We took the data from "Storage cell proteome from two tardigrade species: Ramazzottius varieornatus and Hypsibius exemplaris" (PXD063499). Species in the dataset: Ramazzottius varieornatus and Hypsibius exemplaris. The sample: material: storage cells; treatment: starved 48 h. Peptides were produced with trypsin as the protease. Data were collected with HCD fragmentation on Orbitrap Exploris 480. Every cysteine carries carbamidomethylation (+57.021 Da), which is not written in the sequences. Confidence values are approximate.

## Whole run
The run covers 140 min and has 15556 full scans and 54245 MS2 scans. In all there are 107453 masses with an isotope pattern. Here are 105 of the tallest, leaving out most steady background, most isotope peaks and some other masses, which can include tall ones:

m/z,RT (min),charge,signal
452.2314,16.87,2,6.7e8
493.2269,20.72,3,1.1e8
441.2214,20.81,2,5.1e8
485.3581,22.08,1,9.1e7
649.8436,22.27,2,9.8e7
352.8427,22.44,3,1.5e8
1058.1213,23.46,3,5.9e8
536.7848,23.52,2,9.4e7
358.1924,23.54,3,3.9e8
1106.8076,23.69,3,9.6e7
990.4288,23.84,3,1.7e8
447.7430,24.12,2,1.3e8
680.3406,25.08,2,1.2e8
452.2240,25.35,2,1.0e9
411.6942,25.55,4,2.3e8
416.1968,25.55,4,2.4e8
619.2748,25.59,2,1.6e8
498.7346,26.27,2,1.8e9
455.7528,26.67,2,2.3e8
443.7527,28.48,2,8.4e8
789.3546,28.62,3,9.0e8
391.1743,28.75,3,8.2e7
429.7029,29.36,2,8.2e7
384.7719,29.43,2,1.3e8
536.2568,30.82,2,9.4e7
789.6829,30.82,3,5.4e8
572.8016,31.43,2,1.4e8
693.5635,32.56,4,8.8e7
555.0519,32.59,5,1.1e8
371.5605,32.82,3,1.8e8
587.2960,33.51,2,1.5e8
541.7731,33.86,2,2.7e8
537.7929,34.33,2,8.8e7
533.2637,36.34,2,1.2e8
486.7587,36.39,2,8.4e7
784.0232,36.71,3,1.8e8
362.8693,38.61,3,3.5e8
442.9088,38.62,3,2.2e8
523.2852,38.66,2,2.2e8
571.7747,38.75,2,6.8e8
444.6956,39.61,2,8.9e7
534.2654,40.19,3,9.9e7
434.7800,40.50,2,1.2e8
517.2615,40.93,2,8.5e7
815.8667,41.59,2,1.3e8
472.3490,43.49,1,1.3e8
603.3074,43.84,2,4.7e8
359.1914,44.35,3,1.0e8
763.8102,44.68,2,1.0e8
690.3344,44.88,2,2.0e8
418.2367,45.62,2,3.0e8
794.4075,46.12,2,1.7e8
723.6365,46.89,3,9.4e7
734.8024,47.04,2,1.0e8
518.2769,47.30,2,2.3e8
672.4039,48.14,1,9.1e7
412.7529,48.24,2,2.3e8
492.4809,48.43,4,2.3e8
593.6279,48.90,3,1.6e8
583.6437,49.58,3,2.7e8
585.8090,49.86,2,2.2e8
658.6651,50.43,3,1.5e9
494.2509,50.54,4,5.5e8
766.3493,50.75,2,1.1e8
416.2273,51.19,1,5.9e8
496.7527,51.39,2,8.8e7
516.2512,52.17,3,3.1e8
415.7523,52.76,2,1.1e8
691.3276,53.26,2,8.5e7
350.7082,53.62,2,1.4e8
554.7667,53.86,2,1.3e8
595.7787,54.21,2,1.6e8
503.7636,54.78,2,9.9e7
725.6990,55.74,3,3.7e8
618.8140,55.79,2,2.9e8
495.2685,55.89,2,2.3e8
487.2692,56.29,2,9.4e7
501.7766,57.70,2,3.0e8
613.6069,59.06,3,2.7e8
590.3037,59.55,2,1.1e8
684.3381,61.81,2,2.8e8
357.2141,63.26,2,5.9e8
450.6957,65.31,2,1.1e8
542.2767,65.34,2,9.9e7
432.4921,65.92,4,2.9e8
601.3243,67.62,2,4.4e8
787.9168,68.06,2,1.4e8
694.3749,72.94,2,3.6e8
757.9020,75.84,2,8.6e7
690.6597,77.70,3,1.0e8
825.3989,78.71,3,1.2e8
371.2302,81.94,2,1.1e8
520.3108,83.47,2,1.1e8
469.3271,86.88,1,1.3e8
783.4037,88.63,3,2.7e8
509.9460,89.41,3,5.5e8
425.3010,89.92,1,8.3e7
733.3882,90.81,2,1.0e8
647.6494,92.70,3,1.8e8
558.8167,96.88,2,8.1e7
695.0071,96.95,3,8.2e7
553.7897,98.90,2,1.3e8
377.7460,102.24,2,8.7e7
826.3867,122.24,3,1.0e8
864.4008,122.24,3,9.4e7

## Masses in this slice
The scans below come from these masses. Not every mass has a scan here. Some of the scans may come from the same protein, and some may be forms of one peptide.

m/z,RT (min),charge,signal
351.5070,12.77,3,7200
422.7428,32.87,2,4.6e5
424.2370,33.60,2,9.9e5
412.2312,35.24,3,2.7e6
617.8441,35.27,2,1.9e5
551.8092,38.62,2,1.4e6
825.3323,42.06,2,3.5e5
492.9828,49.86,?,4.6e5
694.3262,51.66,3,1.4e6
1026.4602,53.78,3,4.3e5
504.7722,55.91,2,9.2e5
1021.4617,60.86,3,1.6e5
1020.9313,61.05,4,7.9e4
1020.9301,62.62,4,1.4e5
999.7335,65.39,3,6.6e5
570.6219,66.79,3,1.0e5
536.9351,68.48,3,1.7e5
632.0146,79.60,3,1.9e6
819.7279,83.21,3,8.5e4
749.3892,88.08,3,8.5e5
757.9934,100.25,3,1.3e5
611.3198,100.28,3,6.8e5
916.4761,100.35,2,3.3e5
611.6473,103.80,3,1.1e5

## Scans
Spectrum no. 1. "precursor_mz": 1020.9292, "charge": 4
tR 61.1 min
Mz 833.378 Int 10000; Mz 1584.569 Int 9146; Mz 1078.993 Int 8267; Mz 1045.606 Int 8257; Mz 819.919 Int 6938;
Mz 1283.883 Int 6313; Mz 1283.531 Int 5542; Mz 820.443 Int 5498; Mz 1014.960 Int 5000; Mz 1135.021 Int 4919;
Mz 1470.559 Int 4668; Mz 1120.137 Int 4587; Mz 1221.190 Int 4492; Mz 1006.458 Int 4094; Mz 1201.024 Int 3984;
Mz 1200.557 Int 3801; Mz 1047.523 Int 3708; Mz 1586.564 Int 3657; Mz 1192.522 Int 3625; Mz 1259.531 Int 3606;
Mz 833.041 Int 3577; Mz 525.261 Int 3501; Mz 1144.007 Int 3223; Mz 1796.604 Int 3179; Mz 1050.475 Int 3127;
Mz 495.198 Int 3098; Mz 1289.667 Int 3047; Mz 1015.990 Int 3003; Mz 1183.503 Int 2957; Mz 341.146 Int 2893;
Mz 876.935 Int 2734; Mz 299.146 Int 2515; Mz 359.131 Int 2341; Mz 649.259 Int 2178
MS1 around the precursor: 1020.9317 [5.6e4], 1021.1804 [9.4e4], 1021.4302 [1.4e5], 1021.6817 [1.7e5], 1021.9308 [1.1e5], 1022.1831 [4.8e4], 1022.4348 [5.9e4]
Leading candidate: AYAN[+0.9840]STDMNRDDDNPDQGAEM[+15.9949]DGQYDEPKPVVYGSAK
Confidence in the match: 30%
Alternatives: AYANSTDMN[+0.9840]RDDDNPDQGAEM[+15.9949]DGQYDEPKPVVYGSAK, 30%; AYANSTDMNRDDDN[+0.9840]PDQGAEM[+15.9949]DGQYDEPKPVVYGSAK, 15%; AYANSTDMNRDDDNPDQ[+0.9840]GAEM[+15.9949]DGQYDEPKPVVYGSAK, 5%
Positional isomers that this scan does not fully resolve.
Protein: Uncharacterized protein (RvY_07029-1, A0A1D1V0K0), if the peptide is right
Assignments under the best match:
833.378 → y(23)+++ M+1
1584.569 → b(14)+
1078.993 → y(20)++
1045.606 → y(10)+
820.443 → y(8)+
1014.960 → y(18)++
1470.559 → b(13)+
1006.458 → y(18)-NH3++
1200.557 → y(22)++
1259.531 → b(34)+++
833.041 → y(23)+++
525.261 → y(5)+
1050.475 → y(19)++
1289.667 → y(12)+
341.146 → int. PDQ
876.935 → y(16)++

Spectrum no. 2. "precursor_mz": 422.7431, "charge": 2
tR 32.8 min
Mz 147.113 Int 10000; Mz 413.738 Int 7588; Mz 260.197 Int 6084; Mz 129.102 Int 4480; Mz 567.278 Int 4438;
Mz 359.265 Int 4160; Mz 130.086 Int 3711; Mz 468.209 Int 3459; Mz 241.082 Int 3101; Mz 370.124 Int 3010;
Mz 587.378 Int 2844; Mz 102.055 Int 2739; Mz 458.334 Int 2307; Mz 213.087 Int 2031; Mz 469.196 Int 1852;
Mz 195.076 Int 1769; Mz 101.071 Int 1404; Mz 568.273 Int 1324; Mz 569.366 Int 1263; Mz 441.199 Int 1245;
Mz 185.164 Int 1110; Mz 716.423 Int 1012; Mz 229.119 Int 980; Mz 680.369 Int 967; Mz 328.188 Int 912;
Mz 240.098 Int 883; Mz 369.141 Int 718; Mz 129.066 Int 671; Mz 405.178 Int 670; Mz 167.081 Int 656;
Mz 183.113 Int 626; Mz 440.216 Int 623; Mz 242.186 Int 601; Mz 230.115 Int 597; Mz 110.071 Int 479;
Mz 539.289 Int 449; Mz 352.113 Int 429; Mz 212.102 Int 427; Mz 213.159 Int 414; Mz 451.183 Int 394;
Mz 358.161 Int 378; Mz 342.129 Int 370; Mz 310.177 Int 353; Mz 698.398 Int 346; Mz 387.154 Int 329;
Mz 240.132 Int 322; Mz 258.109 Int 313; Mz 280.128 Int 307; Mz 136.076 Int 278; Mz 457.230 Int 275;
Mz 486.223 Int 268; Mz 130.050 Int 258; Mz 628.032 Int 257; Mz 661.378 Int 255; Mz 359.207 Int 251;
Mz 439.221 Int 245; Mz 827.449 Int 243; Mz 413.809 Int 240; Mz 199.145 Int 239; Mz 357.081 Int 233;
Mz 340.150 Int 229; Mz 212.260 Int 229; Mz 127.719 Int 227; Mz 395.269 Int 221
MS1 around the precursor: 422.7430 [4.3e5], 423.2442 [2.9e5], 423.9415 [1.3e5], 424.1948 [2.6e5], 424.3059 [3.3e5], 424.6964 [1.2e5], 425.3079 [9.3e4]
Leading candidate: QEEVVIK
Confidence in the match: 99%
Alternatives: none in contention
Protein: Uncharacterized protein (RvY_07029-1, A0A1D1V0K0)
Assignments:
147.113 → y(1)+
413.738 → parent-H2O++
260.197 → y(2)+
129.102 → y(1)-H2O+
567.278 → b(5)-H2O+
359.265 → y(3)+
130.086 → y(1)-NH3+
468.209 → b(4)-H2O+
241.082 → b(2)-NH3+
370.124 → b(3)-NH3+
587.378 → y(5)+
102.055 → E immonium
458.334 → y(4)+
469.196 → b(4)-NH3+
101.071 → a(1)+
568.273 → b(5)-NH3+
569.366 → y(5)-H2O+
185.164 → int. VI-CO
716.423 → y(6)+
229.119 → int. EV
680.369 → b(6)-H2O+
328.188 → int. EVV
240.098 → b(2)-H2O+
369.141 → b(3)-H2O+
242.186 → y(2)-H2O+
230.115 → a(2)+
213.159 → int. VI
358.161 → int. EEV
310.177 → int. EVV-H2O
698.398 → y(6)-H2O+
387.154 → b(3)+
258.109 → b(2)+
457.230 → int. EEVV
486.223 → b(4)+
199.145 → int. VV
340.150 → int. EEV-H2O

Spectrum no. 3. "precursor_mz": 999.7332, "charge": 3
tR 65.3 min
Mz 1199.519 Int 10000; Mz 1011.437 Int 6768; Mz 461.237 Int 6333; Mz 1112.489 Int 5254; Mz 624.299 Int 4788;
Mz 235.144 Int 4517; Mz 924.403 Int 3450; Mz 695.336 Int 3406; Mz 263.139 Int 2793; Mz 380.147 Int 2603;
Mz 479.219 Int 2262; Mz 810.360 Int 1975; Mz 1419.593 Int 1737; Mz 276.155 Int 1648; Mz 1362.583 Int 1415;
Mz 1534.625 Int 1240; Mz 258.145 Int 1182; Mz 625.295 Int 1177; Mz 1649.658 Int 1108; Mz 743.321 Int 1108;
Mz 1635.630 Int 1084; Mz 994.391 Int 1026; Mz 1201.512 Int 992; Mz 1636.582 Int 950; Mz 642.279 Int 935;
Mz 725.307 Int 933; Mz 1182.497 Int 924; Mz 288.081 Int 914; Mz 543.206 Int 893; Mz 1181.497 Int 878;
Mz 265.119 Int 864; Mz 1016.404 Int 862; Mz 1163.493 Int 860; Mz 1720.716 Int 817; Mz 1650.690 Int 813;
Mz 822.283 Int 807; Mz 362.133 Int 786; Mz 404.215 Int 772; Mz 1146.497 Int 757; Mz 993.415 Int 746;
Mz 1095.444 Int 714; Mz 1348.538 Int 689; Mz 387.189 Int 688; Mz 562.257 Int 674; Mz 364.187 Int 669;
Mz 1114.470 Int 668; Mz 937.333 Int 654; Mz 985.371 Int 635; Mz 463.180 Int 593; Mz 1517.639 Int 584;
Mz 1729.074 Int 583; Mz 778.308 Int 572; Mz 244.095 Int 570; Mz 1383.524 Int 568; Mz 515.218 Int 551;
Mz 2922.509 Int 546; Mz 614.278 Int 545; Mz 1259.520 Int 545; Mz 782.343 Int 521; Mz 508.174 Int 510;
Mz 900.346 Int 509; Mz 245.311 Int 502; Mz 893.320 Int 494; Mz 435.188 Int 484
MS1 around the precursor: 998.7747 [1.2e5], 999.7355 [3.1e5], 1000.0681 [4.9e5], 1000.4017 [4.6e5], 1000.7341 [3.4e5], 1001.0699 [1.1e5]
Leading candidate: VYTN[+0.9840]YTGSM[+15.9949]DQADDGYSTSNDAYGQEK
Confidence in the match: 99%
Alternatives: none in contention
Protein: Uncharacterized protein (RvY_07029-1, A0A1D1V0K0)
Assignments:
1199.519 → y(11)+
1011.437 → y(9)+
461.237 → y(4)+
1112.489 → y(10)+
624.299 → y(5)+
235.144 → a(2)+
924.403 → y(8)+
695.336 → y(6)+
263.139 → b(2)+
380.147 → int. YTN[+0.9840]
479.219 → b(4)+
810.360 → y(7)+
1419.593 → y(13)+
276.155 → y(2)+
1362.583 → y(12)+
1534.625 → y(14)+
258.145 → y(2)-H2O+
1649.658 → y(15)+
743.321 → b(6)+
1635.630 → b(15)+
642.279 → b(5)+
725.307 → b(6)-H2O+
1182.497 → y(11)-NH3+
288.081 → int. DDG
543.206 → int. YTN[+0.9840]Y
1181.497 → y(11)-H2O+
265.119 → int. YT
1016.404 → b(9)-H2O+
362.133 → int. YTN[+0.9840]-H2O
404.215 → y(3)+
1348.538 → b(12)+
387.189 → y(3)-NH3+
364.187 → b(3)+
244.095 → int. DQ
782.343 → b(7)-H2O+

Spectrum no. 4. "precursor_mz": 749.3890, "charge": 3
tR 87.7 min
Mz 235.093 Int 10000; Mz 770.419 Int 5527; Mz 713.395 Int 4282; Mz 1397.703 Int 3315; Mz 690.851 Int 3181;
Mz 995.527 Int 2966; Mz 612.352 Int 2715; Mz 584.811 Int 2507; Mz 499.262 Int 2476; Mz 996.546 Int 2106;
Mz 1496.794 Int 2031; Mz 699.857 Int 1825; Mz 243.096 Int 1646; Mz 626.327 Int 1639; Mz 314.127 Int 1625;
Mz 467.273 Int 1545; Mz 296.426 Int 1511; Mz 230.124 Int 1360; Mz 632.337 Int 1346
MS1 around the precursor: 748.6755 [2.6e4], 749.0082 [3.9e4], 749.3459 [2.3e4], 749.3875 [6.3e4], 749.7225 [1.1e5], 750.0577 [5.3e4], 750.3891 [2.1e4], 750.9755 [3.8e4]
Leading candidate: RNIDLTGPQATTEVVTTTITD
Confidence in the match: 90%
Alternatives: none in contention
Protein: Cytochrome b561 domain-containing protein (RvY_00408-1, A0A1D1UIZ0)
Assignments:
235.093 → y(2)+
770.419 → b(7)+
713.395 → b(6)+
1397.703 → b(13)+
690.851 → b(13)-NH3++
995.527 → b(9)+
612.352 → b(5)+
499.262 → b(4)+
626.327 → b(12)-NH3++

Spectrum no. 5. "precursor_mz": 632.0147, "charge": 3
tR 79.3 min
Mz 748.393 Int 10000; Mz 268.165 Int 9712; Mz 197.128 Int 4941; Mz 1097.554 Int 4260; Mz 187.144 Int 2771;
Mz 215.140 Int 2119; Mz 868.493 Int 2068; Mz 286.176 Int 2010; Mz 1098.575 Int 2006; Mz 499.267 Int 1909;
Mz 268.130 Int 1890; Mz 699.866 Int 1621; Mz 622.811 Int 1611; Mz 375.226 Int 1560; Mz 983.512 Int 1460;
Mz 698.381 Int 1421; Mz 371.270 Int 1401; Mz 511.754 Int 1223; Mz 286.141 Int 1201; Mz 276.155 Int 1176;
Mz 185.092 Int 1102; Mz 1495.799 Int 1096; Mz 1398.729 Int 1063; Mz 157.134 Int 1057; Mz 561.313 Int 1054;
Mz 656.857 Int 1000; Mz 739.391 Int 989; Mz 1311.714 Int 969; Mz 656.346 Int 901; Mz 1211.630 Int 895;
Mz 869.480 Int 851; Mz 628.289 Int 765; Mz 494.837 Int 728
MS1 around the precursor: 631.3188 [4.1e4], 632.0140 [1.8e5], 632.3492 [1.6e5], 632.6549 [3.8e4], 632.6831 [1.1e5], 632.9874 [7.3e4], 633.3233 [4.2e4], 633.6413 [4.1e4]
Leading candidate: LTALPSTINDGIHSVVEK
Confidence in the match: 99%
Alternatives: none in contention
Protein: PB1 domain-containing protein (RvY_15390-1, A0A1D1W1K3)
Assignments:
748.393 → y(14)++
268.165 → b(3)-H2O+
197.128 → b(2)-H2O+
1097.554 → y(10)+
187.144 → a(2)+
215.140 → b(2)+
868.493 → y(8)+
286.176 → b(3)+
268.130 → int. PST-H2O
699.866 → y(13)++
375.226 → y(3)+
983.512 → y(9)+
698.381 → y(6)+
286.141 → int. PST
276.155 → y(2)+
185.092 → int. PS
1495.799 → y(14)+
1398.729 → y(13)+
561.313 → y(5)+
739.391 → y(14)-H2O++
1311.714 → y(12)+
656.346 → y(12)++

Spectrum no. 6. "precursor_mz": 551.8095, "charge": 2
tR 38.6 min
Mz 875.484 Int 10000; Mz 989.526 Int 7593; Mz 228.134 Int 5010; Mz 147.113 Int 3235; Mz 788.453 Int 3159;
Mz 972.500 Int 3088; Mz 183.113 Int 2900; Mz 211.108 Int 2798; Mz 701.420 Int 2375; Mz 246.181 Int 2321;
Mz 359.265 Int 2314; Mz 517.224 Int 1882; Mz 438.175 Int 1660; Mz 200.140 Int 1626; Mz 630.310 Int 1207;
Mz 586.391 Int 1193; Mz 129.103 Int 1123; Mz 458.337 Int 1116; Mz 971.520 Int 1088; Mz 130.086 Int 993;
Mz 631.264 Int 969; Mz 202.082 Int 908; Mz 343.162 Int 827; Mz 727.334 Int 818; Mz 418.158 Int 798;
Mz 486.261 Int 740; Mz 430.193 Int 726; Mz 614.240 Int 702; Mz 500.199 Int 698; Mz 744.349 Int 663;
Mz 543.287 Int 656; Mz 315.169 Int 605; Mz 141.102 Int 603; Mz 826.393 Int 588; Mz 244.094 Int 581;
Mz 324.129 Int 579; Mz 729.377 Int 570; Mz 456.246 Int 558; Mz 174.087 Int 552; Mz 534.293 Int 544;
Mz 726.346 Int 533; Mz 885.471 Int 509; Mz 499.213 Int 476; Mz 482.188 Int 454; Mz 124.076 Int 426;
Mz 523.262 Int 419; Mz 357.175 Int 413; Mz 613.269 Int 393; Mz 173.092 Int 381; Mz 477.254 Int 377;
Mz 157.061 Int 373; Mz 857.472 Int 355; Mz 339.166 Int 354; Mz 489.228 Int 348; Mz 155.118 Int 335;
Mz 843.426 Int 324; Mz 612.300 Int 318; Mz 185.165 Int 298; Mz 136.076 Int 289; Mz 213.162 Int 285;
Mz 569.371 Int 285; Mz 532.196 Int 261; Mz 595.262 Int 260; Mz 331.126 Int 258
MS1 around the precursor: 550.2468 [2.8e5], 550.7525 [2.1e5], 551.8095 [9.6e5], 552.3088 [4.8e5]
Leading candidate: INSSDQVIVK
Confidence in the match: 99%
Alternatives: none in contention
Protein: PB1 domain-containing protein (RvY_15390-1, A0A1D1W1K3)
Assignments:
875.484 → y(8)+
989.526 → y(9)+
228.134 → b(2)+
147.113 → y(1)+
788.453 → y(7)+
972.500 → y(9)-NH3+
211.108 → b(2)-NH3+
701.420 → y(6)+
246.181 → y(2)+
359.265 → y(3)+
517.224 → b(5)+
200.140 → a(2)+
586.391 → y(5)+
129.103 → y(1)-H2O+
458.337 → y(4)+
971.520 → y(9)-H2O+
130.086 → y(1)-NH3+
202.082 → int. NS
343.162 → int. DQV
418.158 → int. SSDQ
486.261 → y(9)-H2O++
430.193 → int. SDQV
500.199 → b(5)-NH3+
744.349 → b(7)+
315.169 → b(3)+
244.094 → int. DQ
456.246 → int. DQVI
174.087 → int. NS-CO
726.346 → b(7)-H2O+
499.213 → b(5)-H2O+
857.472 → y(8)-H2O+
489.228 → a(5)+
185.165 → int. VI-CO
213.162 → int. VI
569.371 → y(5)-NH3+
331.126 → int. SDQ

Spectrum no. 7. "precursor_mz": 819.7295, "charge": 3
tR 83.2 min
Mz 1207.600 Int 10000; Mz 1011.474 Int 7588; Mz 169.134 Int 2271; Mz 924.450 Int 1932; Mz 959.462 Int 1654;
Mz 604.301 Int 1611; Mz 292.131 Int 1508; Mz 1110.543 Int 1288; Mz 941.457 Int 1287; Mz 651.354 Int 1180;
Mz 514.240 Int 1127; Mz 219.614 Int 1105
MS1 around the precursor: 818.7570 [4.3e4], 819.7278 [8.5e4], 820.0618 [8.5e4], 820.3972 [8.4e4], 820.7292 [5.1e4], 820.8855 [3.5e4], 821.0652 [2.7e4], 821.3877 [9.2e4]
Leading candidate: QALM[+15.9949]AGVGTGGYQPVSGTDTVFER
Confidence in the match: 90%
Alternatives: none in contention
Protein: Cytochrome b561 domain-containing protein (RvY_00408-1, A0A1D1UIZ0)
Assignments:
1207.600 → y(11)+
1011.474 → y(9)+
924.450 → y(8)+
959.462 → b(11)+
604.301 → y(11)++
292.131 → int. YQ
1110.543 → y(10)+
941.457 → b(11)-H2O+

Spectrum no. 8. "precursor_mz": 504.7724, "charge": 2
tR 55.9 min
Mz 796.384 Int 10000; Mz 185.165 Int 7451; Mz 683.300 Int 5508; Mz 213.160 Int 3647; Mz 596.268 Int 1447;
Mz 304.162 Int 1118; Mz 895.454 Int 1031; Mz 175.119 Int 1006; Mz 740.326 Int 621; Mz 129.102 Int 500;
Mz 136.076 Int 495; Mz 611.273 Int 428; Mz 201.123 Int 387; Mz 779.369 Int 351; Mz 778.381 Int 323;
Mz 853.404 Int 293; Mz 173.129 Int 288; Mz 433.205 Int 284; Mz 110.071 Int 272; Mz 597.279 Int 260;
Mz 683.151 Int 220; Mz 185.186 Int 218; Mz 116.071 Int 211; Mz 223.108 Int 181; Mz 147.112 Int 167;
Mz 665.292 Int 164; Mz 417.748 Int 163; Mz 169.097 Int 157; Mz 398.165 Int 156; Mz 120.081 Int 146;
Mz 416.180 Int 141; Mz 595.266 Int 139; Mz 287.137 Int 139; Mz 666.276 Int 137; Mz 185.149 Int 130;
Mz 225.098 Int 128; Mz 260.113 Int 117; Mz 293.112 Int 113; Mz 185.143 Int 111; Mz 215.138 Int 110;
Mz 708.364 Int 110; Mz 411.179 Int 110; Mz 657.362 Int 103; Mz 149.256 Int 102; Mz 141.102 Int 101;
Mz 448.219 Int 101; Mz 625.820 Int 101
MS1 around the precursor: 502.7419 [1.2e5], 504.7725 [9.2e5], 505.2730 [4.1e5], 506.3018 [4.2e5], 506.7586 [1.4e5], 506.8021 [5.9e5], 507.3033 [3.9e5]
Leading candidate: LVISYEER
Confidence in the match: 99%
Alternatives: none in contention
Protein: Vigilin (BV898_13613, A0A1W0WA99, Hypsibius exemplaris)
Assignments:
796.384 → y(6)+
185.165 → a(2)+
683.300 → y(5)+
213.160 → b(2)+
596.268 → y(4)+
304.162 → y(2)+
895.454 → y(7)+
175.119 → y(1)+
136.076 → Y immonium
201.123 → int. IS
778.381 → y(6)-H2O+
173.129 → int. IS-CO
433.205 → y(3)+
665.292 → y(5)-H2O+
416.180 → y(3)-NH3+
287.137 → y(2)-NH3+
666.276 → y(5)-NH3+
293.112 → int. YE

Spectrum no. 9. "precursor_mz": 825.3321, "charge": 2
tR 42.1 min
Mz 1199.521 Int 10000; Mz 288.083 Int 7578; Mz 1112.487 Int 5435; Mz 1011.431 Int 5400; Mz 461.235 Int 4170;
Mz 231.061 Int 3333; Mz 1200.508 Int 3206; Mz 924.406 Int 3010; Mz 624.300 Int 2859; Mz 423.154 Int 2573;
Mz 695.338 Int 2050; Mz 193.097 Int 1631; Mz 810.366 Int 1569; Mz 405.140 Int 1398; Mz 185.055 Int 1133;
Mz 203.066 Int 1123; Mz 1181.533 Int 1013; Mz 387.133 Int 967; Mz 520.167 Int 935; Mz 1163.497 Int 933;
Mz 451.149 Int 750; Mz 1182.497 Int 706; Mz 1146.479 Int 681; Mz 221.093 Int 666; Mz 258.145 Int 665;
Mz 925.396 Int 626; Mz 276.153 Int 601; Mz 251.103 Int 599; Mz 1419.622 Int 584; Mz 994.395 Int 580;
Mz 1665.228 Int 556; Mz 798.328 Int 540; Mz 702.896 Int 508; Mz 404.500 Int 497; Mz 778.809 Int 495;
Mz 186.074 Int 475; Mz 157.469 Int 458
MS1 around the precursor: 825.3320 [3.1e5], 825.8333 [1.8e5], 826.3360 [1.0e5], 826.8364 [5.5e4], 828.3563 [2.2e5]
Relative to scan 3, this peptide measures about 1347.53 Da lighter. The peaks in common include that scan's y(5)+, y(6)+, y(7)+, y(8)+, y(9)+, y(10)+, y(11)+ and y(13)+.
Leading candidate: DDGYSTSNDAYGQEK
Confidence in the match: 99%
Alternatives: none in contention
Protein: Uncharacterized protein (RvY_07029-1, A0A1D1V0K0)
Assignments:
1199.521 → y(11)+
288.083 → b(3)+
1112.487 → y(10)+
1011.431 → y(9)+
461.235 → y(4)+
231.061 → b(2)+
924.406 → y(8)+
624.300 → y(5)+
423.154 → a(4)+
695.338 → y(6)+
193.097 → int. GY-CO
810.366 → y(7)+
203.066 → a(2)+
520.167 → b(5)-H2O+
451.149 → b(4)+
1182.497 → y(11)-NH3+
221.093 → int. GY
258.145 → y(2)-H2O+
276.153 → y(2)+
251.103 → int. YS
1419.622 → y(13)+

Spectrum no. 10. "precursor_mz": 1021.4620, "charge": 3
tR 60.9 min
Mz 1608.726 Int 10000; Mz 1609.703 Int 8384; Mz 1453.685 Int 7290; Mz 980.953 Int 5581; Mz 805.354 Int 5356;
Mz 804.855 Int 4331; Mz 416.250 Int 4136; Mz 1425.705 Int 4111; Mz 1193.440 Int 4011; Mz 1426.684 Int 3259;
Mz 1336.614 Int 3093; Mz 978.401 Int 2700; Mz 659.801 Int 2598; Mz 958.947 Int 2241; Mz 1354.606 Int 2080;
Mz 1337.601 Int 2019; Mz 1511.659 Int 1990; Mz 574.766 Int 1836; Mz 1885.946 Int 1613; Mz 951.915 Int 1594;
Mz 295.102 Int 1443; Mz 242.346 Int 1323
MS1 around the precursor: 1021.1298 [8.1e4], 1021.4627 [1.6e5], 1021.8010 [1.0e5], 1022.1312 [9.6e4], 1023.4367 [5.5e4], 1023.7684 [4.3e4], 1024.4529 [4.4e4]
Leading candidate: VEEDRYATTTTSVPAGNYQSMNDDPATK as its M+1 isotope
Confidence in the match: 60%
Alternatives: none in contention
Protein: Cytochrome b561 domain-containing protein (RvY_00408-1, A0A1D1UIZ0), if the peptide is right
Assignments:
1608.726 → y(15)+
1453.685 → b(13)+
805.354 → y(15)++ M+1
804.855 → y(15)++
416.250 → y(4)+
1336.614 → b(12)-H2O+
978.401 → y(9)+
1354.606 → b(12)+
1337.601 → b(12)-NH3+
1511.659 → y(14)+
574.766 → b(10)-H2O++

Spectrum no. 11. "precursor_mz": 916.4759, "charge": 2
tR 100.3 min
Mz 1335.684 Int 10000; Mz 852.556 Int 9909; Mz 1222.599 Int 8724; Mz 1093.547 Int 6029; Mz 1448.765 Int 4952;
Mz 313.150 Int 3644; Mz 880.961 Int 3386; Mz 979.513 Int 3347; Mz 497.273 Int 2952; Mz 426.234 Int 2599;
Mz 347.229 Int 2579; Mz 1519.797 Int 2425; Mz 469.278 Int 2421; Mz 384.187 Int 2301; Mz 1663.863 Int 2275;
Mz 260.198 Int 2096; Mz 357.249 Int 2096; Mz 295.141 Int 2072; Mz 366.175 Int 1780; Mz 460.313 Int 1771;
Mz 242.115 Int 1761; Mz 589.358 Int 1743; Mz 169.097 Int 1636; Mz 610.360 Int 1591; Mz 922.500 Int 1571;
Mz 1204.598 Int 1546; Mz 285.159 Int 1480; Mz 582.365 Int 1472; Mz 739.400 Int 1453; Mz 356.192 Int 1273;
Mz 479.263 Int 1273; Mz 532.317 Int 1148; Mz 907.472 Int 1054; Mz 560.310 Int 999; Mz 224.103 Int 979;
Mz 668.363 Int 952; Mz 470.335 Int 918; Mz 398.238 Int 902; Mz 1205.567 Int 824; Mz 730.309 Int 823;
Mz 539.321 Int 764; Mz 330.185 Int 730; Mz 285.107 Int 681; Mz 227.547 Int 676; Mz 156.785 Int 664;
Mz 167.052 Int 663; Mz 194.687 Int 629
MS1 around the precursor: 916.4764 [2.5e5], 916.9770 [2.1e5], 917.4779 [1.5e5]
Leading candidate: APGSALLENGGFEELSLK
Confidence in the match: 99%
Alternatives: none in contention
Protein: PB1 domain-containing protein (RvY_15390-1, A0A1D1W1K3)
Assignments:
1335.684 → y(12)+
1222.599 → y(11)+
1093.547 → y(10)+
1448.765 → y(13)+
313.150 → b(4)+
880.961 → y(17)++
979.513 → y(9)+
497.273 → b(6)+
426.234 → int. PGSAL
347.229 → y(3)+
1519.797 → y(14)+
469.278 → a(6)+
384.187 → b(5)+
1663.863 → y(16)+
260.198 → y(2)+
295.141 → b(4)-H2O+
366.175 → b(5)-H2O+
460.313 → y(4)+
242.115 → int. PGS
589.358 → y(5)+
169.097 → b(2)+
610.360 → b(7)+
922.500 → y(8)+
1204.598 → y(11)-H2O+
285.159 → a(4)+
582.365 → a(7)+
739.400 → b(8)+
356.192 → a(5)+
479.263 → b(6)-H2O+
907.472 → parent-H2O++
224.103 → int. PGS-H2O
1205.567 → y(11)-NH3+
539.321 → int. PGSALL

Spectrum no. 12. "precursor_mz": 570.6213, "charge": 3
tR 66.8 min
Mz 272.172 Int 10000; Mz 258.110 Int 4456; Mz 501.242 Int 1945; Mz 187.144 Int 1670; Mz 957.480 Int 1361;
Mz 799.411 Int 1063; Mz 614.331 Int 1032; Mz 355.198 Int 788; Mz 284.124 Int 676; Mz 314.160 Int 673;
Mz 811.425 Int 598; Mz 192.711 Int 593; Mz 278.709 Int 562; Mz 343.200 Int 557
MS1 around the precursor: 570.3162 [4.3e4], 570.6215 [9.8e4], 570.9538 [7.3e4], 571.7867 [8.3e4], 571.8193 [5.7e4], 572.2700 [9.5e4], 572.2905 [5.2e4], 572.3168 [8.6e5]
Leading candidate: AADLPEGVSANAINDPR
Confidence in the match: 90%
Alternatives: none in contention
Protein: Metalloendopeptidase (RvY_12529-1, A0A1D1VJV1)
Assignments:
272.172 → y(2)+
258.110 → b(3)+
501.242 → y(4)+
957.480 → y(9)+
799.411 → y(7)+
614.331 → y(5)+
284.124 → int. PEG

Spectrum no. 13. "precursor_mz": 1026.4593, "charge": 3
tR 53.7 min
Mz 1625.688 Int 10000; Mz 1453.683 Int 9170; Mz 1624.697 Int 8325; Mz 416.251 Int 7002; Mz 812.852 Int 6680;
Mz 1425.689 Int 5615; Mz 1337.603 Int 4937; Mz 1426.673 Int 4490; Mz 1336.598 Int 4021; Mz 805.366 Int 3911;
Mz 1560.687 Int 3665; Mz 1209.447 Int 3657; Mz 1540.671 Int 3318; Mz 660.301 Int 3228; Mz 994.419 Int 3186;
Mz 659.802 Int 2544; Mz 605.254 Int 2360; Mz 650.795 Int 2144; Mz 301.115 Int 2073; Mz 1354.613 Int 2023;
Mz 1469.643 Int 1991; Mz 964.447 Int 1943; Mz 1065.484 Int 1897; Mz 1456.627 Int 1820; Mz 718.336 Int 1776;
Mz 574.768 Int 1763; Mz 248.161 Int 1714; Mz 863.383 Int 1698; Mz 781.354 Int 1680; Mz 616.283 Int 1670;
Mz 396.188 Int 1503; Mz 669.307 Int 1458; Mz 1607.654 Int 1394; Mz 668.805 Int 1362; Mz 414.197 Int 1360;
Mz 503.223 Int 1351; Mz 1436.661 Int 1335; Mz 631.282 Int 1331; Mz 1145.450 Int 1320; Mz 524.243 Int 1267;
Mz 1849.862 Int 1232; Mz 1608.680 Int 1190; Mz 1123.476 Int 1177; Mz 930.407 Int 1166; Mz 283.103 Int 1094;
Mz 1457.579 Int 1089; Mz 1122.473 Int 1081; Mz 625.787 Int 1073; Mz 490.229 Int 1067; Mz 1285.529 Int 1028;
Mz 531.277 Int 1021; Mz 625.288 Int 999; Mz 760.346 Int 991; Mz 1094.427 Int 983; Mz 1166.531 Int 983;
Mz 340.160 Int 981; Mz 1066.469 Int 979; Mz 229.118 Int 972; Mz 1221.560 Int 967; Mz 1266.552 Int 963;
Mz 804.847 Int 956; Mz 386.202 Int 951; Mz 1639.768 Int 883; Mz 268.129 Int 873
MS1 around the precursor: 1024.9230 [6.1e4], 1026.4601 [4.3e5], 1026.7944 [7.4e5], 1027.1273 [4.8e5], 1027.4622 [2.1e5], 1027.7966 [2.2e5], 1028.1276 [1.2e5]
Leading candidate: VEEDRYATTTTSVPAGNYQSM[+15.9949]NDDPATK
Confidence in the match: 99%
Alternatives: none in contention
Protein: Cytochrome b561 domain-containing protein (RvY_00408-1, A0A1D1UIZ0)
Assignments:
1625.688 → y(15)+ M+1
1453.683 → b(13)+
1624.697 → y(15)+
416.251 → y(4)+
812.852 → y(15)++
1425.689 → a(13)+
1337.603 → b(12)-H2O+ M+1
1336.598 → b(12)-H2O+
1560.687 → y(15)-CH4SO+
994.419 → y(9)+
1354.613 → b(12)+
964.447 → b(8)+
1065.484 → b(9)+
718.336 → b(13)-H2O++
574.768 → b(10)-H2O++
248.161 → y(2)+
863.383 → b(7)+
669.307 → b(12)-H2O++ M+1
1607.654 → y(15)-NH3+
668.805 → b(12)-H2O++
503.223 → int. PAGNY
1436.661 → b(13)-NH3+
631.282 → int. PAGNYQ
524.243 → b(9)-H2O++
1123.476 → y(10)+ M+1
1122.473 → y(10)+
625.787 → b(11)-NH3++
1285.529 → y(11)+
531.277 → y(5)+
625.288 → b(11)-H2O++
760.346 → y(7)+
1166.531 → b(10)+
340.160 → int. PAGN
229.118 → b(2)+

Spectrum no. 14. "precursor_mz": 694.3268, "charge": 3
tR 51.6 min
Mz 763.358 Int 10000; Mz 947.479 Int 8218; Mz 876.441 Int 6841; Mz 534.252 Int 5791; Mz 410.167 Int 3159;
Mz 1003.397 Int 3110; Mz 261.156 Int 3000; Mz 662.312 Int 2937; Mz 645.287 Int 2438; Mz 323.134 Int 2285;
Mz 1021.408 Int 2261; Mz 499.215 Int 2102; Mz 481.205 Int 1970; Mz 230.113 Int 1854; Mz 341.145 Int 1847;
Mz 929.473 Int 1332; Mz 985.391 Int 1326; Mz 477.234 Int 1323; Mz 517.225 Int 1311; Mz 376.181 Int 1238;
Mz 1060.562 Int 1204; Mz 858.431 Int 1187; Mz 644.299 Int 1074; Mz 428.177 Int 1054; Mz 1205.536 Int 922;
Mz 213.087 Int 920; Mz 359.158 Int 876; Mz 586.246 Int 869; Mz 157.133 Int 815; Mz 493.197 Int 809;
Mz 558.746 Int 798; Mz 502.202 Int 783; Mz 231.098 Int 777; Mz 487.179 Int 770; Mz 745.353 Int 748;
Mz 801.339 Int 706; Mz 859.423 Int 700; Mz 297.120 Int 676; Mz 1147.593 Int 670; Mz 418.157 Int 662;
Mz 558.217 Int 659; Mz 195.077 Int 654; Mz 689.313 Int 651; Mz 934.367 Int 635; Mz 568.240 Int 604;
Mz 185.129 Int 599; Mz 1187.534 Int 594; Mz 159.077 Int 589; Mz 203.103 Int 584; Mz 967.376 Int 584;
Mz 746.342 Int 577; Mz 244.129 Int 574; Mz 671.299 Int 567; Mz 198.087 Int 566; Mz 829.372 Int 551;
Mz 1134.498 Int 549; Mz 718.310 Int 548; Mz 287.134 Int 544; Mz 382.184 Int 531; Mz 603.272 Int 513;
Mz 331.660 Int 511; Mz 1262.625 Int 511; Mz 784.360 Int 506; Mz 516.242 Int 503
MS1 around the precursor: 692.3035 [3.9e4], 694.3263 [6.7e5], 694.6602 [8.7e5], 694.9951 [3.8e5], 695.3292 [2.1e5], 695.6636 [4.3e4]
Leading candidate: ETQSASGGTDSLALTQGTDNK
Confidence in the match: 99%
Alternatives: none in contention
Protein: PB1 domain-containing protein (RvY_15390-1, A0A1D1W1K3)
Assignments:
763.358 → y(7)+
947.479 → y(9)+
876.441 → y(8)+
534.252 → y(5)+
1003.397 → b(11)-H2O+
261.156 → y(2)+
662.312 → y(6)+
645.287 → y(6)-NH3+
1021.408 → b(11)+
499.215 → b(5)-H2O+
230.113 → y(4)-H2O++
341.145 → b(3)-H2O+
929.473 → y(9)-H2O+
477.234 → y(4)+
517.225 → b(5)+
376.181 → y(3)+
1060.562 → y(10)+
858.431 → y(8)-H2O+
644.299 → y(6)-H2O+
428.177 → b(4)-H2O+
1205.536 → b(13)+
213.087 → b(2)-H2O+
359.158 → b(3)+
586.246 → b(6)-H2O+
157.133 → int. LA-CO
231.098 → b(2)+
745.353 → y(7)-H2O+
801.339 → b(9)-H2O+
859.423 → y(8)-NH3+
1147.593 → y(11)+
934.367 → b(10)+
185.129 → int. LA
1187.534 → b(13)-H2O+
159.077 → int. SA
203.103 → a(2)+
746.342 → y(7)-NH3+
244.129 → y(2)-NH3+
1134.498 → b(12)+
718.310 → b(8)+
287.134 → int. QSA
382.184 → y(7)++
331.660 → y(6)++
1262.625 → y(12)+
516.242 → y(5)-H2O+

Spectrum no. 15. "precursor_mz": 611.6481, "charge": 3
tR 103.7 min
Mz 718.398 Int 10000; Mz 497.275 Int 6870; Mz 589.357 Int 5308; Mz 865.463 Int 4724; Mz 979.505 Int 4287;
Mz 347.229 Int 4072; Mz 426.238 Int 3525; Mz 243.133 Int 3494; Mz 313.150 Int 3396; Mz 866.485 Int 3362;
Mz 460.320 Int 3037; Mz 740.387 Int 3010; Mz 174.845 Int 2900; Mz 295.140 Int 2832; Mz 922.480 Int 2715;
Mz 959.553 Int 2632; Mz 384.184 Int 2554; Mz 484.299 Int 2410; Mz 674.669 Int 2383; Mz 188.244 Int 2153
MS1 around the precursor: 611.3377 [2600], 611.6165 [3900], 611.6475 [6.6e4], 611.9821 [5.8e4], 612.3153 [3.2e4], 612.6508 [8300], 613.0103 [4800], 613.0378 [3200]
Against scan 11, the neutral mass is about 0.99 Da heavier. Shared peaks include scan 11's b(4)+, b(5)+, b(6)+, y(3)+, y(4)+, y(5)+, y(8)+ and y(9)+.
Leading candidate: APGSALLEN[+0.9840]GGFEELSLK
Confidence in the match: 90%
Alternatives: none in contention
Protein: PB1 domain-containing protein (RvY_15390-1, A0A1D1W1K3)
Assignments:
718.398 → y(6)+
497.275 → b(6)+
589.357 → y(5)+
865.463 → y(7)+
979.505 → y(9)+
347.229 → y(3)+
243.133 → int. LE
313.150 → b(4)+
460.320 → y(4)+
295.140 → b(4)-H2O+
922.480 → y(8)+
384.184 → b(5)+

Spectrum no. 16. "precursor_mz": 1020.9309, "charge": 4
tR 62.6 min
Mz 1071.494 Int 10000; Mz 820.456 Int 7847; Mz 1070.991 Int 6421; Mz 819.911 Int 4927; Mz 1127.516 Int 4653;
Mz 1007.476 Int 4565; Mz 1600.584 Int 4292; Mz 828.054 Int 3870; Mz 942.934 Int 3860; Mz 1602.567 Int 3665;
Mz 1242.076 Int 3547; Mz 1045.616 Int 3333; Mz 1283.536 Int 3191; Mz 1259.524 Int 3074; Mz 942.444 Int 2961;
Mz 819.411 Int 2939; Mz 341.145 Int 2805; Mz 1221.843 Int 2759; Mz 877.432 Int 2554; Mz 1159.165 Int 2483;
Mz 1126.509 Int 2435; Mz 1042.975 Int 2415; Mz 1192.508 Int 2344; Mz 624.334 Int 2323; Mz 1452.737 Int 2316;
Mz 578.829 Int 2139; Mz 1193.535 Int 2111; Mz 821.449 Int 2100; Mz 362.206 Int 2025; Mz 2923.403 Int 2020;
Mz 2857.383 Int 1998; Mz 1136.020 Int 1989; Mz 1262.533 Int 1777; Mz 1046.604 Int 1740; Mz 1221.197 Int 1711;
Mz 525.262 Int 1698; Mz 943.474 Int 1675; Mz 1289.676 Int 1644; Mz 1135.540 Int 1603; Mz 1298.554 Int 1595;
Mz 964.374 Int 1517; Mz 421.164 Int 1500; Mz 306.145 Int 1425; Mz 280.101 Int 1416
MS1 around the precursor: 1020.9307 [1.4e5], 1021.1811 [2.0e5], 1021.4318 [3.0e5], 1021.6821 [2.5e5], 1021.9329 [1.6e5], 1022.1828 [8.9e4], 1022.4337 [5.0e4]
Leading candidate: AYANSTDM[+15.9949]NRDDDNPDQGAEMDGQ[+0.9840]YDEPKPVVYGSAK
Confidence in the match: 80%
Alternatives: AYANSTDM[+15.9949]NRDDDN[+0.9840]PDQGAEMDGQYDEPKPVVYGSAK, 5%
Positional isomers that this scan does not fully resolve.
Protein: Uncharacterized protein (RvY_07029-1, A0A1D1V0K0)
Assignments under the best match:
1071.494 → y(20)++
820.456 → y(8)+
819.911 → y(15)++
1007.476 → y(18)++
828.054 → y(23)+++
942.934 → y(17)++
1045.616 → y(10)+
1259.524 → b(34)+++
341.145 → int. PDQ
877.432 → y(16)++
1126.509 → y(21)-H2O++
1042.975 → y(19)++
624.334 → y(6)+
1452.737 → y(13)+
578.829 → y(11)-H2O++
362.206 → y(4)+
1221.197 → y(33)+++
525.262 → y(5)+
1289.676 → y(12)+
1135.540 → y(21)++
1298.554 → y(24)++
306.145 → b(3)+

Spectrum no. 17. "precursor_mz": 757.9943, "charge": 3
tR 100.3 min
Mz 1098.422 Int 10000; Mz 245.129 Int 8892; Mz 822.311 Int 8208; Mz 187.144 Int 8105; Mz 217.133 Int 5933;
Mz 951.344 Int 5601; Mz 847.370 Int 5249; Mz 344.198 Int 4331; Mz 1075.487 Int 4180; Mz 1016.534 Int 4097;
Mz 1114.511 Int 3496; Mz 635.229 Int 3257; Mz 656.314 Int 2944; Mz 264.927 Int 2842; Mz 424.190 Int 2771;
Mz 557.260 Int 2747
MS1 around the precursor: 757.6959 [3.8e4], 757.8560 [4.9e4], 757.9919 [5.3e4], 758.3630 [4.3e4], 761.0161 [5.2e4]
Leading candidate: VSSSDEELVEVFEDDDDSQK
Confidence in the match: 90%
Alternatives: none in contention
Protein: Uncharacterized protein (RvY_13645, A0A1D1VNK8)
Assignments:
1098.422 → y(9)+
822.311 → y(7)+
951.344 → y(8)+
847.370 → b(8)+
344.198 → y(3)-H2O+
1075.487 → b(10)+

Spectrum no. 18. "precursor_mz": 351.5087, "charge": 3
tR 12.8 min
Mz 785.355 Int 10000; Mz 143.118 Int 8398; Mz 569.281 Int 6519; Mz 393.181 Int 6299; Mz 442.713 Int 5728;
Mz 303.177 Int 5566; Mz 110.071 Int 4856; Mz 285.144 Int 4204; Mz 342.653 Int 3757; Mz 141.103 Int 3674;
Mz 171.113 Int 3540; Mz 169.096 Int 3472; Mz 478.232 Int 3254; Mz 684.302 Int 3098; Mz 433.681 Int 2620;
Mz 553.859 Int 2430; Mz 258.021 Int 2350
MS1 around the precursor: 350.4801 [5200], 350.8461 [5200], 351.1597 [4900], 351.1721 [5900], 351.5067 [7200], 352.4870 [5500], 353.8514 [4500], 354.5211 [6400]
Leading candidate: PAVTDHEQR
Confidence in the match: 99%
Alternatives: none in contention
Protein: Uncharacterized protein (RvY_13645, A0A1D1VNK8)
Assignments:
785.355 → y(6)+
143.118 → int. AV-CO
569.281 → y(4)+
393.181 → y(6)++
442.713 → y(7)++
303.177 → y(2)+
110.071 → H immonium
285.144 → y(4)++
342.653 → y(5)++
141.103 → a(2)+
171.113 → int. AV
169.096 → b(2)+
478.232 → y(8)++
684.302 → y(5)+

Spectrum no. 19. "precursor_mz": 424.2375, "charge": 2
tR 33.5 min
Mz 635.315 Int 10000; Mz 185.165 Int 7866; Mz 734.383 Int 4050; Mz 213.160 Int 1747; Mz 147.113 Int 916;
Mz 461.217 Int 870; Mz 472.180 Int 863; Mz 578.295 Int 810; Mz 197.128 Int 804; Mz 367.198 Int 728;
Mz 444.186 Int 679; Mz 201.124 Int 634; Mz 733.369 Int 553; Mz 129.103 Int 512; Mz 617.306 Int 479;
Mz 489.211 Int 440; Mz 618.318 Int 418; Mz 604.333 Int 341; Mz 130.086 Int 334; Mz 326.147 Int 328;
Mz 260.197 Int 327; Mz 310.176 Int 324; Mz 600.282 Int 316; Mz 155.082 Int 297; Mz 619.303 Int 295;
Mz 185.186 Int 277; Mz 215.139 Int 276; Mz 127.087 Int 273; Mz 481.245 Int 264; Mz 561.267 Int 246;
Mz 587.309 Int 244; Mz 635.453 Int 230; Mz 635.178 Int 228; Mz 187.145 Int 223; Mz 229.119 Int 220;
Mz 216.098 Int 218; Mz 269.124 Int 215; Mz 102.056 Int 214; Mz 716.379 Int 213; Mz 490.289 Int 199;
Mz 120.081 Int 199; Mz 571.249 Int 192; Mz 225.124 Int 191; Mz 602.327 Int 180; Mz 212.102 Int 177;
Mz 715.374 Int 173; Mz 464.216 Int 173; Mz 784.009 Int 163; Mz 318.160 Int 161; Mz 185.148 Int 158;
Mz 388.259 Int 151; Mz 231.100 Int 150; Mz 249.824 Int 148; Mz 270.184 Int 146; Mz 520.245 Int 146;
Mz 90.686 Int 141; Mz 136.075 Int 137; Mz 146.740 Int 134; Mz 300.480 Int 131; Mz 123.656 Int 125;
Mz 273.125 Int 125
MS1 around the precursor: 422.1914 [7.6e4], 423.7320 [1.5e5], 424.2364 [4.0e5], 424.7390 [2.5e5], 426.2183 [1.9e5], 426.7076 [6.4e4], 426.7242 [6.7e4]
Leading candidate: IVGPNGYK
Confidence in the match: 99%
Alternatives: none in contention
Protein: Uncharacterized protein (RvY_07029-1, A0A1D1V0K0)
Assignments:
635.315 → y(6)+
185.165 → a(2)+
734.383 → y(7)+
213.160 → b(2)+
147.113 → y(1)+
578.295 → y(5)+
367.198 → y(3)+
129.103 → y(1)-H2O+
130.086 → y(1)-NH3+
326.147 → int. GPNG
310.176 → y(2)+
155.082 → int. GP
127.087 → int. GP-CO
481.245 → y(4)+
561.267 → y(5)-NH3+
269.124 → int. GPN
212.102 → int. PN
464.216 → y(4)-NH3+
318.160 → y(6)++
270.184 → b(3)+
136.075 → Y immonium

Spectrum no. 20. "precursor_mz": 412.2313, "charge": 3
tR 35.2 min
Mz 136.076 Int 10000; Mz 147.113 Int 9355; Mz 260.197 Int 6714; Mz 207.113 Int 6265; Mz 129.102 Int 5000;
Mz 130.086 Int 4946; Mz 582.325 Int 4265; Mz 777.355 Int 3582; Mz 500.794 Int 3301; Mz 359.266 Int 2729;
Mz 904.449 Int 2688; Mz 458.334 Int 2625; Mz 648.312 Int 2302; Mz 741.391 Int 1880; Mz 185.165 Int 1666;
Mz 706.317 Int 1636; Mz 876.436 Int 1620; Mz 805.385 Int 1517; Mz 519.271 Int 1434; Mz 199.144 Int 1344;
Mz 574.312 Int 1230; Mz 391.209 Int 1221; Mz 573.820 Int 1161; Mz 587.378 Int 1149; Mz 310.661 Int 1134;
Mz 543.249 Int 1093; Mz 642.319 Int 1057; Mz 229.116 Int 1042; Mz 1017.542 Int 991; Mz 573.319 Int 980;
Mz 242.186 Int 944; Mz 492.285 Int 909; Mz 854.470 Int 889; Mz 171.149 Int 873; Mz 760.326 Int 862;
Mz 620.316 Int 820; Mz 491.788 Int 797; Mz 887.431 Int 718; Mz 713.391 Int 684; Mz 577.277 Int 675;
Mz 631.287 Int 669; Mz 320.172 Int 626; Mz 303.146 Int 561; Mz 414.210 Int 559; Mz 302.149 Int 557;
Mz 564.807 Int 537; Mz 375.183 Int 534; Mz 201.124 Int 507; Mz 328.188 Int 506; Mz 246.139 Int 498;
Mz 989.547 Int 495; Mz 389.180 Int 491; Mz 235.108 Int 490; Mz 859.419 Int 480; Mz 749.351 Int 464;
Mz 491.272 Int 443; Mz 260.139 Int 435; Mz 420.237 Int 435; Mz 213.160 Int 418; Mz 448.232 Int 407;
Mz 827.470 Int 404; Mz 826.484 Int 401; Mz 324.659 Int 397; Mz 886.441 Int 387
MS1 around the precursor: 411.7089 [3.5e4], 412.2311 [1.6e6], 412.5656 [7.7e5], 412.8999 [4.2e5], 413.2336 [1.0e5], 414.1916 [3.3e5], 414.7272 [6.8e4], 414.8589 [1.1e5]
Against scan 2, the neutral mass is about 390.20 Da heavier. The peaks in common include scan 2's y(1)+, y(2)+, y(3)+, y(4)+ and y(5)+. Moved by the same mass: that scan's b(2)+ to 648.312 (b(5)+ here), b(3)+ to 777.355 (b(6)+ here).
Leading candidate: AYRQEEVVIK
Confidence in the match: 99%
Alternatives: none in contention
Protein: Uncharacterized protein (RvY_07029-1, A0A1D1V0K0)
Assignments:
136.076 → Y immonium
147.113 → y(1)+
260.197 → y(2)+
207.113 → a(2)+
129.102 → y(1)-H2O+
130.086 → y(1)-NH3+
582.325 → y(9)++
777.355 → b(6)+
500.794 → y(8)++
359.266 → y(3)+
458.334 → y(4)+
648.312 → b(5)+
185.165 → int. VI-CO
519.271 → b(4)+
199.144 → int. VV
391.209 → b(3)+
573.820 → y(9)-H2O++ M+1
587.378 → y(5)+
543.249 → int. RQEE
229.116 → int. EV
573.319 → y(9)-H2O++
242.186 → y(2)-H2O+
492.285 → y(8)-NH3++
171.149 → int. VV-CO
760.326 → b(6)-NH3+
620.316 → a(5)+
491.788 → y(8)-H2O++
577.277 → int. YRQE
631.287 → b(5)-NH3+
320.172 → int. YR
414.210 → int. RQE
201.124 → int. EV-CO
328.188 → int. EVV
389.180 → b(6)++
235.108 → b(2)+
491.272 → a(4)+
260.139 → b(4)++
213.160 → int. VI
448.232 → int. YRQ
324.659 → b(5)++

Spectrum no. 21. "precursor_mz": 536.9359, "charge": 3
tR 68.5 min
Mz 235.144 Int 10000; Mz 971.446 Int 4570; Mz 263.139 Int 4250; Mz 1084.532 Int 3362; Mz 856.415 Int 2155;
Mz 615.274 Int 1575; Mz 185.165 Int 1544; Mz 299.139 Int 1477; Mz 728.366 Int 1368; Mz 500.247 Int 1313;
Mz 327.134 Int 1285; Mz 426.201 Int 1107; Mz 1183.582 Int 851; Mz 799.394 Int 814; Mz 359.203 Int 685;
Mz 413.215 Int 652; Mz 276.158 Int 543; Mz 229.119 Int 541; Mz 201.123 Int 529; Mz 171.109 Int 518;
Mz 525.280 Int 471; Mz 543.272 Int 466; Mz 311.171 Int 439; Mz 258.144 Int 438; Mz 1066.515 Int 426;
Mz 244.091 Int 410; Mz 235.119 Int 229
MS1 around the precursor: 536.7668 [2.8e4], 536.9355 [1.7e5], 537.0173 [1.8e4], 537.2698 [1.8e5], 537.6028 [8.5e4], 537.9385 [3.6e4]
Leading candidate: VYYVIDGALDSHEK
Confidence in the match: 99%
Alternatives: none in contention
Protein: Metalloendopeptidase (RvY_12529-1, A0A1D1VJV1)
Assignments:
235.144 → a(2)+
971.446 → y(9)+
263.139 → b(2)+
1084.532 → y(10)+
856.415 → y(8)+
615.274 → y(5)+
299.139 → y(5)-H2O++
728.366 → y(6)+
500.247 → y(4)+
327.134 → int. YY
426.201 → b(3)+
1183.582 → y(11)+
799.394 → y(7)+
413.215 → y(3)+
276.158 → y(2)+
229.119 → int. ID
201.123 → int. ID-CO
525.280 → b(4)+
258.144 → y(2)-H2O+
1066.515 → y(10)-H2O+
244.091 → int. DGA

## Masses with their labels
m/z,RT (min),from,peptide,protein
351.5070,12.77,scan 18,PAVTDHEQR,Uncharacterized protein (A0A1D1VNK8)
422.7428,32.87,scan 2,QEEVVIK,Uncharacterized protein (A0A1D1V0K0)
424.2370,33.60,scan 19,IVGPNGYK,Uncharacterized protein (A0A1D1V0K0)
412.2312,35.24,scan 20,AYRQEEVVIK,Uncharacterized protein (A0A1D1V0K0)
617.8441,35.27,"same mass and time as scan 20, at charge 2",AYRQEEVVIK,Uncharacterized protein (A0A1D1V0K0)
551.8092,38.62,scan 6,INSSDQVIVK,PB1 domain-containing protein (A0A1D1W1K3)
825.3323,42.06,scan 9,DDGYSTSNDAYGQEK,Uncharacterized protein (A0A1D1V0K0)
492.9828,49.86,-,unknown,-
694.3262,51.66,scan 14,ETQSASGGTDSLALTQGTDNK,PB1 domain-containing protein (A0A1D1W1K3)
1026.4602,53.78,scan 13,VEEDRYATTTTSVPAGNYQSM[+15.9949]NDDPATK,Cytochrome b561 domain-containing protein (A0A1D1UIZ0)
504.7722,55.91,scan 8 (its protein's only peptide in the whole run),LVISYEER,Vigilin (A0A1W0WA99) (rests on one peptide)
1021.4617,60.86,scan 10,VEEDRYATTTTSVPAGNYQSMNDDPATK as its M+1 isotope (uncertain),"Cytochrome b561 domain-containing protein (A0A1D1UIZ0), if the peptide is right"
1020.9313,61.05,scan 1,AYAN[+0.9840]STDMNRDDDNPDQGAEM[+15.9949]DGQYDEPKPVVYGSAK (only a guess),"Uncharacterized protein (A0A1D1V0K0), if the peptide is right"
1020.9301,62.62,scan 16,AYANSTDM[+15.9949]NRDDDNPDQGAEMDGQ[+0.9840]YDEPKPVVYGSAK (site uncertain),Uncharacterized protein (A0A1D1V0K0)
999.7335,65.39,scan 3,VYTN[+0.9840]YTGSM[+15.9949]DQADDGYSTSNDAYGQEK,Uncharacterized protein (A0A1D1V0K0)
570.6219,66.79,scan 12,AADLPEGVSANAINDPR,Metalloendopeptidase (A0A1D1VJV1)
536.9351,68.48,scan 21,VYYVIDGALDSHEK,Metalloendopeptidase (A0A1D1VJV1)
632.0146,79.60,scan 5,LTALPSTINDGIHSVVEK,PB1 domain-containing protein (A0A1D1W1K3)
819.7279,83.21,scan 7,QALM[+15.9949]AGVGTGGYQPVSGTDTVFER,Cytochrome b561 domain-containing protein (A0A1D1UIZ0)
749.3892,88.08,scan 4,RNIDLTGPQATTEVVTTTITD,Cytochrome b561 domain-containing protein (A0A1D1UIZ0)
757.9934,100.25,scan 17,VSSSDEELVEVFEDDDDSQK,Uncharacterized protein (A0A1D1VNK8)
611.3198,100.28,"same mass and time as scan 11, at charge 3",APGSALLENGGFEELSLK,PB1 domain-containing protein (A0A1D1W1K3)
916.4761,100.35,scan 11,APGSALLENGGFEELSLK,PB1 domain-containing protein (A0A1D1W1K3)
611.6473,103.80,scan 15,APGSALLEN[+0.9840]GGFEELSLK,PB1 domain-containing protein (A0A1D1W1K3)

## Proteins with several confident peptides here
- Scans 2, 3, 9, 16, 19 and 20: 6 peptides of Uncharacterized protein (RvY_07029-1, A0A1D1V0K0). These scans cover residues 26-35, 38-64, 68-104 and 326-333 of its 349 residues. Scan 1 may belong here too.
- Scans 4, 7 and 13: 3 peptides of Cytochrome b561 domain-containing protein (RvY_00408-1, A0A1D1UIZ0). These scans cover residues 261-284, 299-326 and 347-367 of its 367 residues. Scan 10 may belong here too.
- Scans 5, 6, 11, 14 and 15: 4 peptides of PB1 domain-containing protein (RvY_15390-1, A0A1D1W1K3). These scans cover residues 92-101, 166-183, 187-207 and 222-239 of its 554 residues.
- Scans 12 and 21: 2 peptides of Metalloendopeptidase (RvY_12529-1, A0A1D1VJV1). These scans cover residues 94-110 and 118-131 of its 466 residues.
- Scans 17 and 18: 2 peptides of Uncharacterized protein (RvY_13645, A0A1D1VNK8). These scans cover residues 81-89 and 110-129 of its 1308 residues.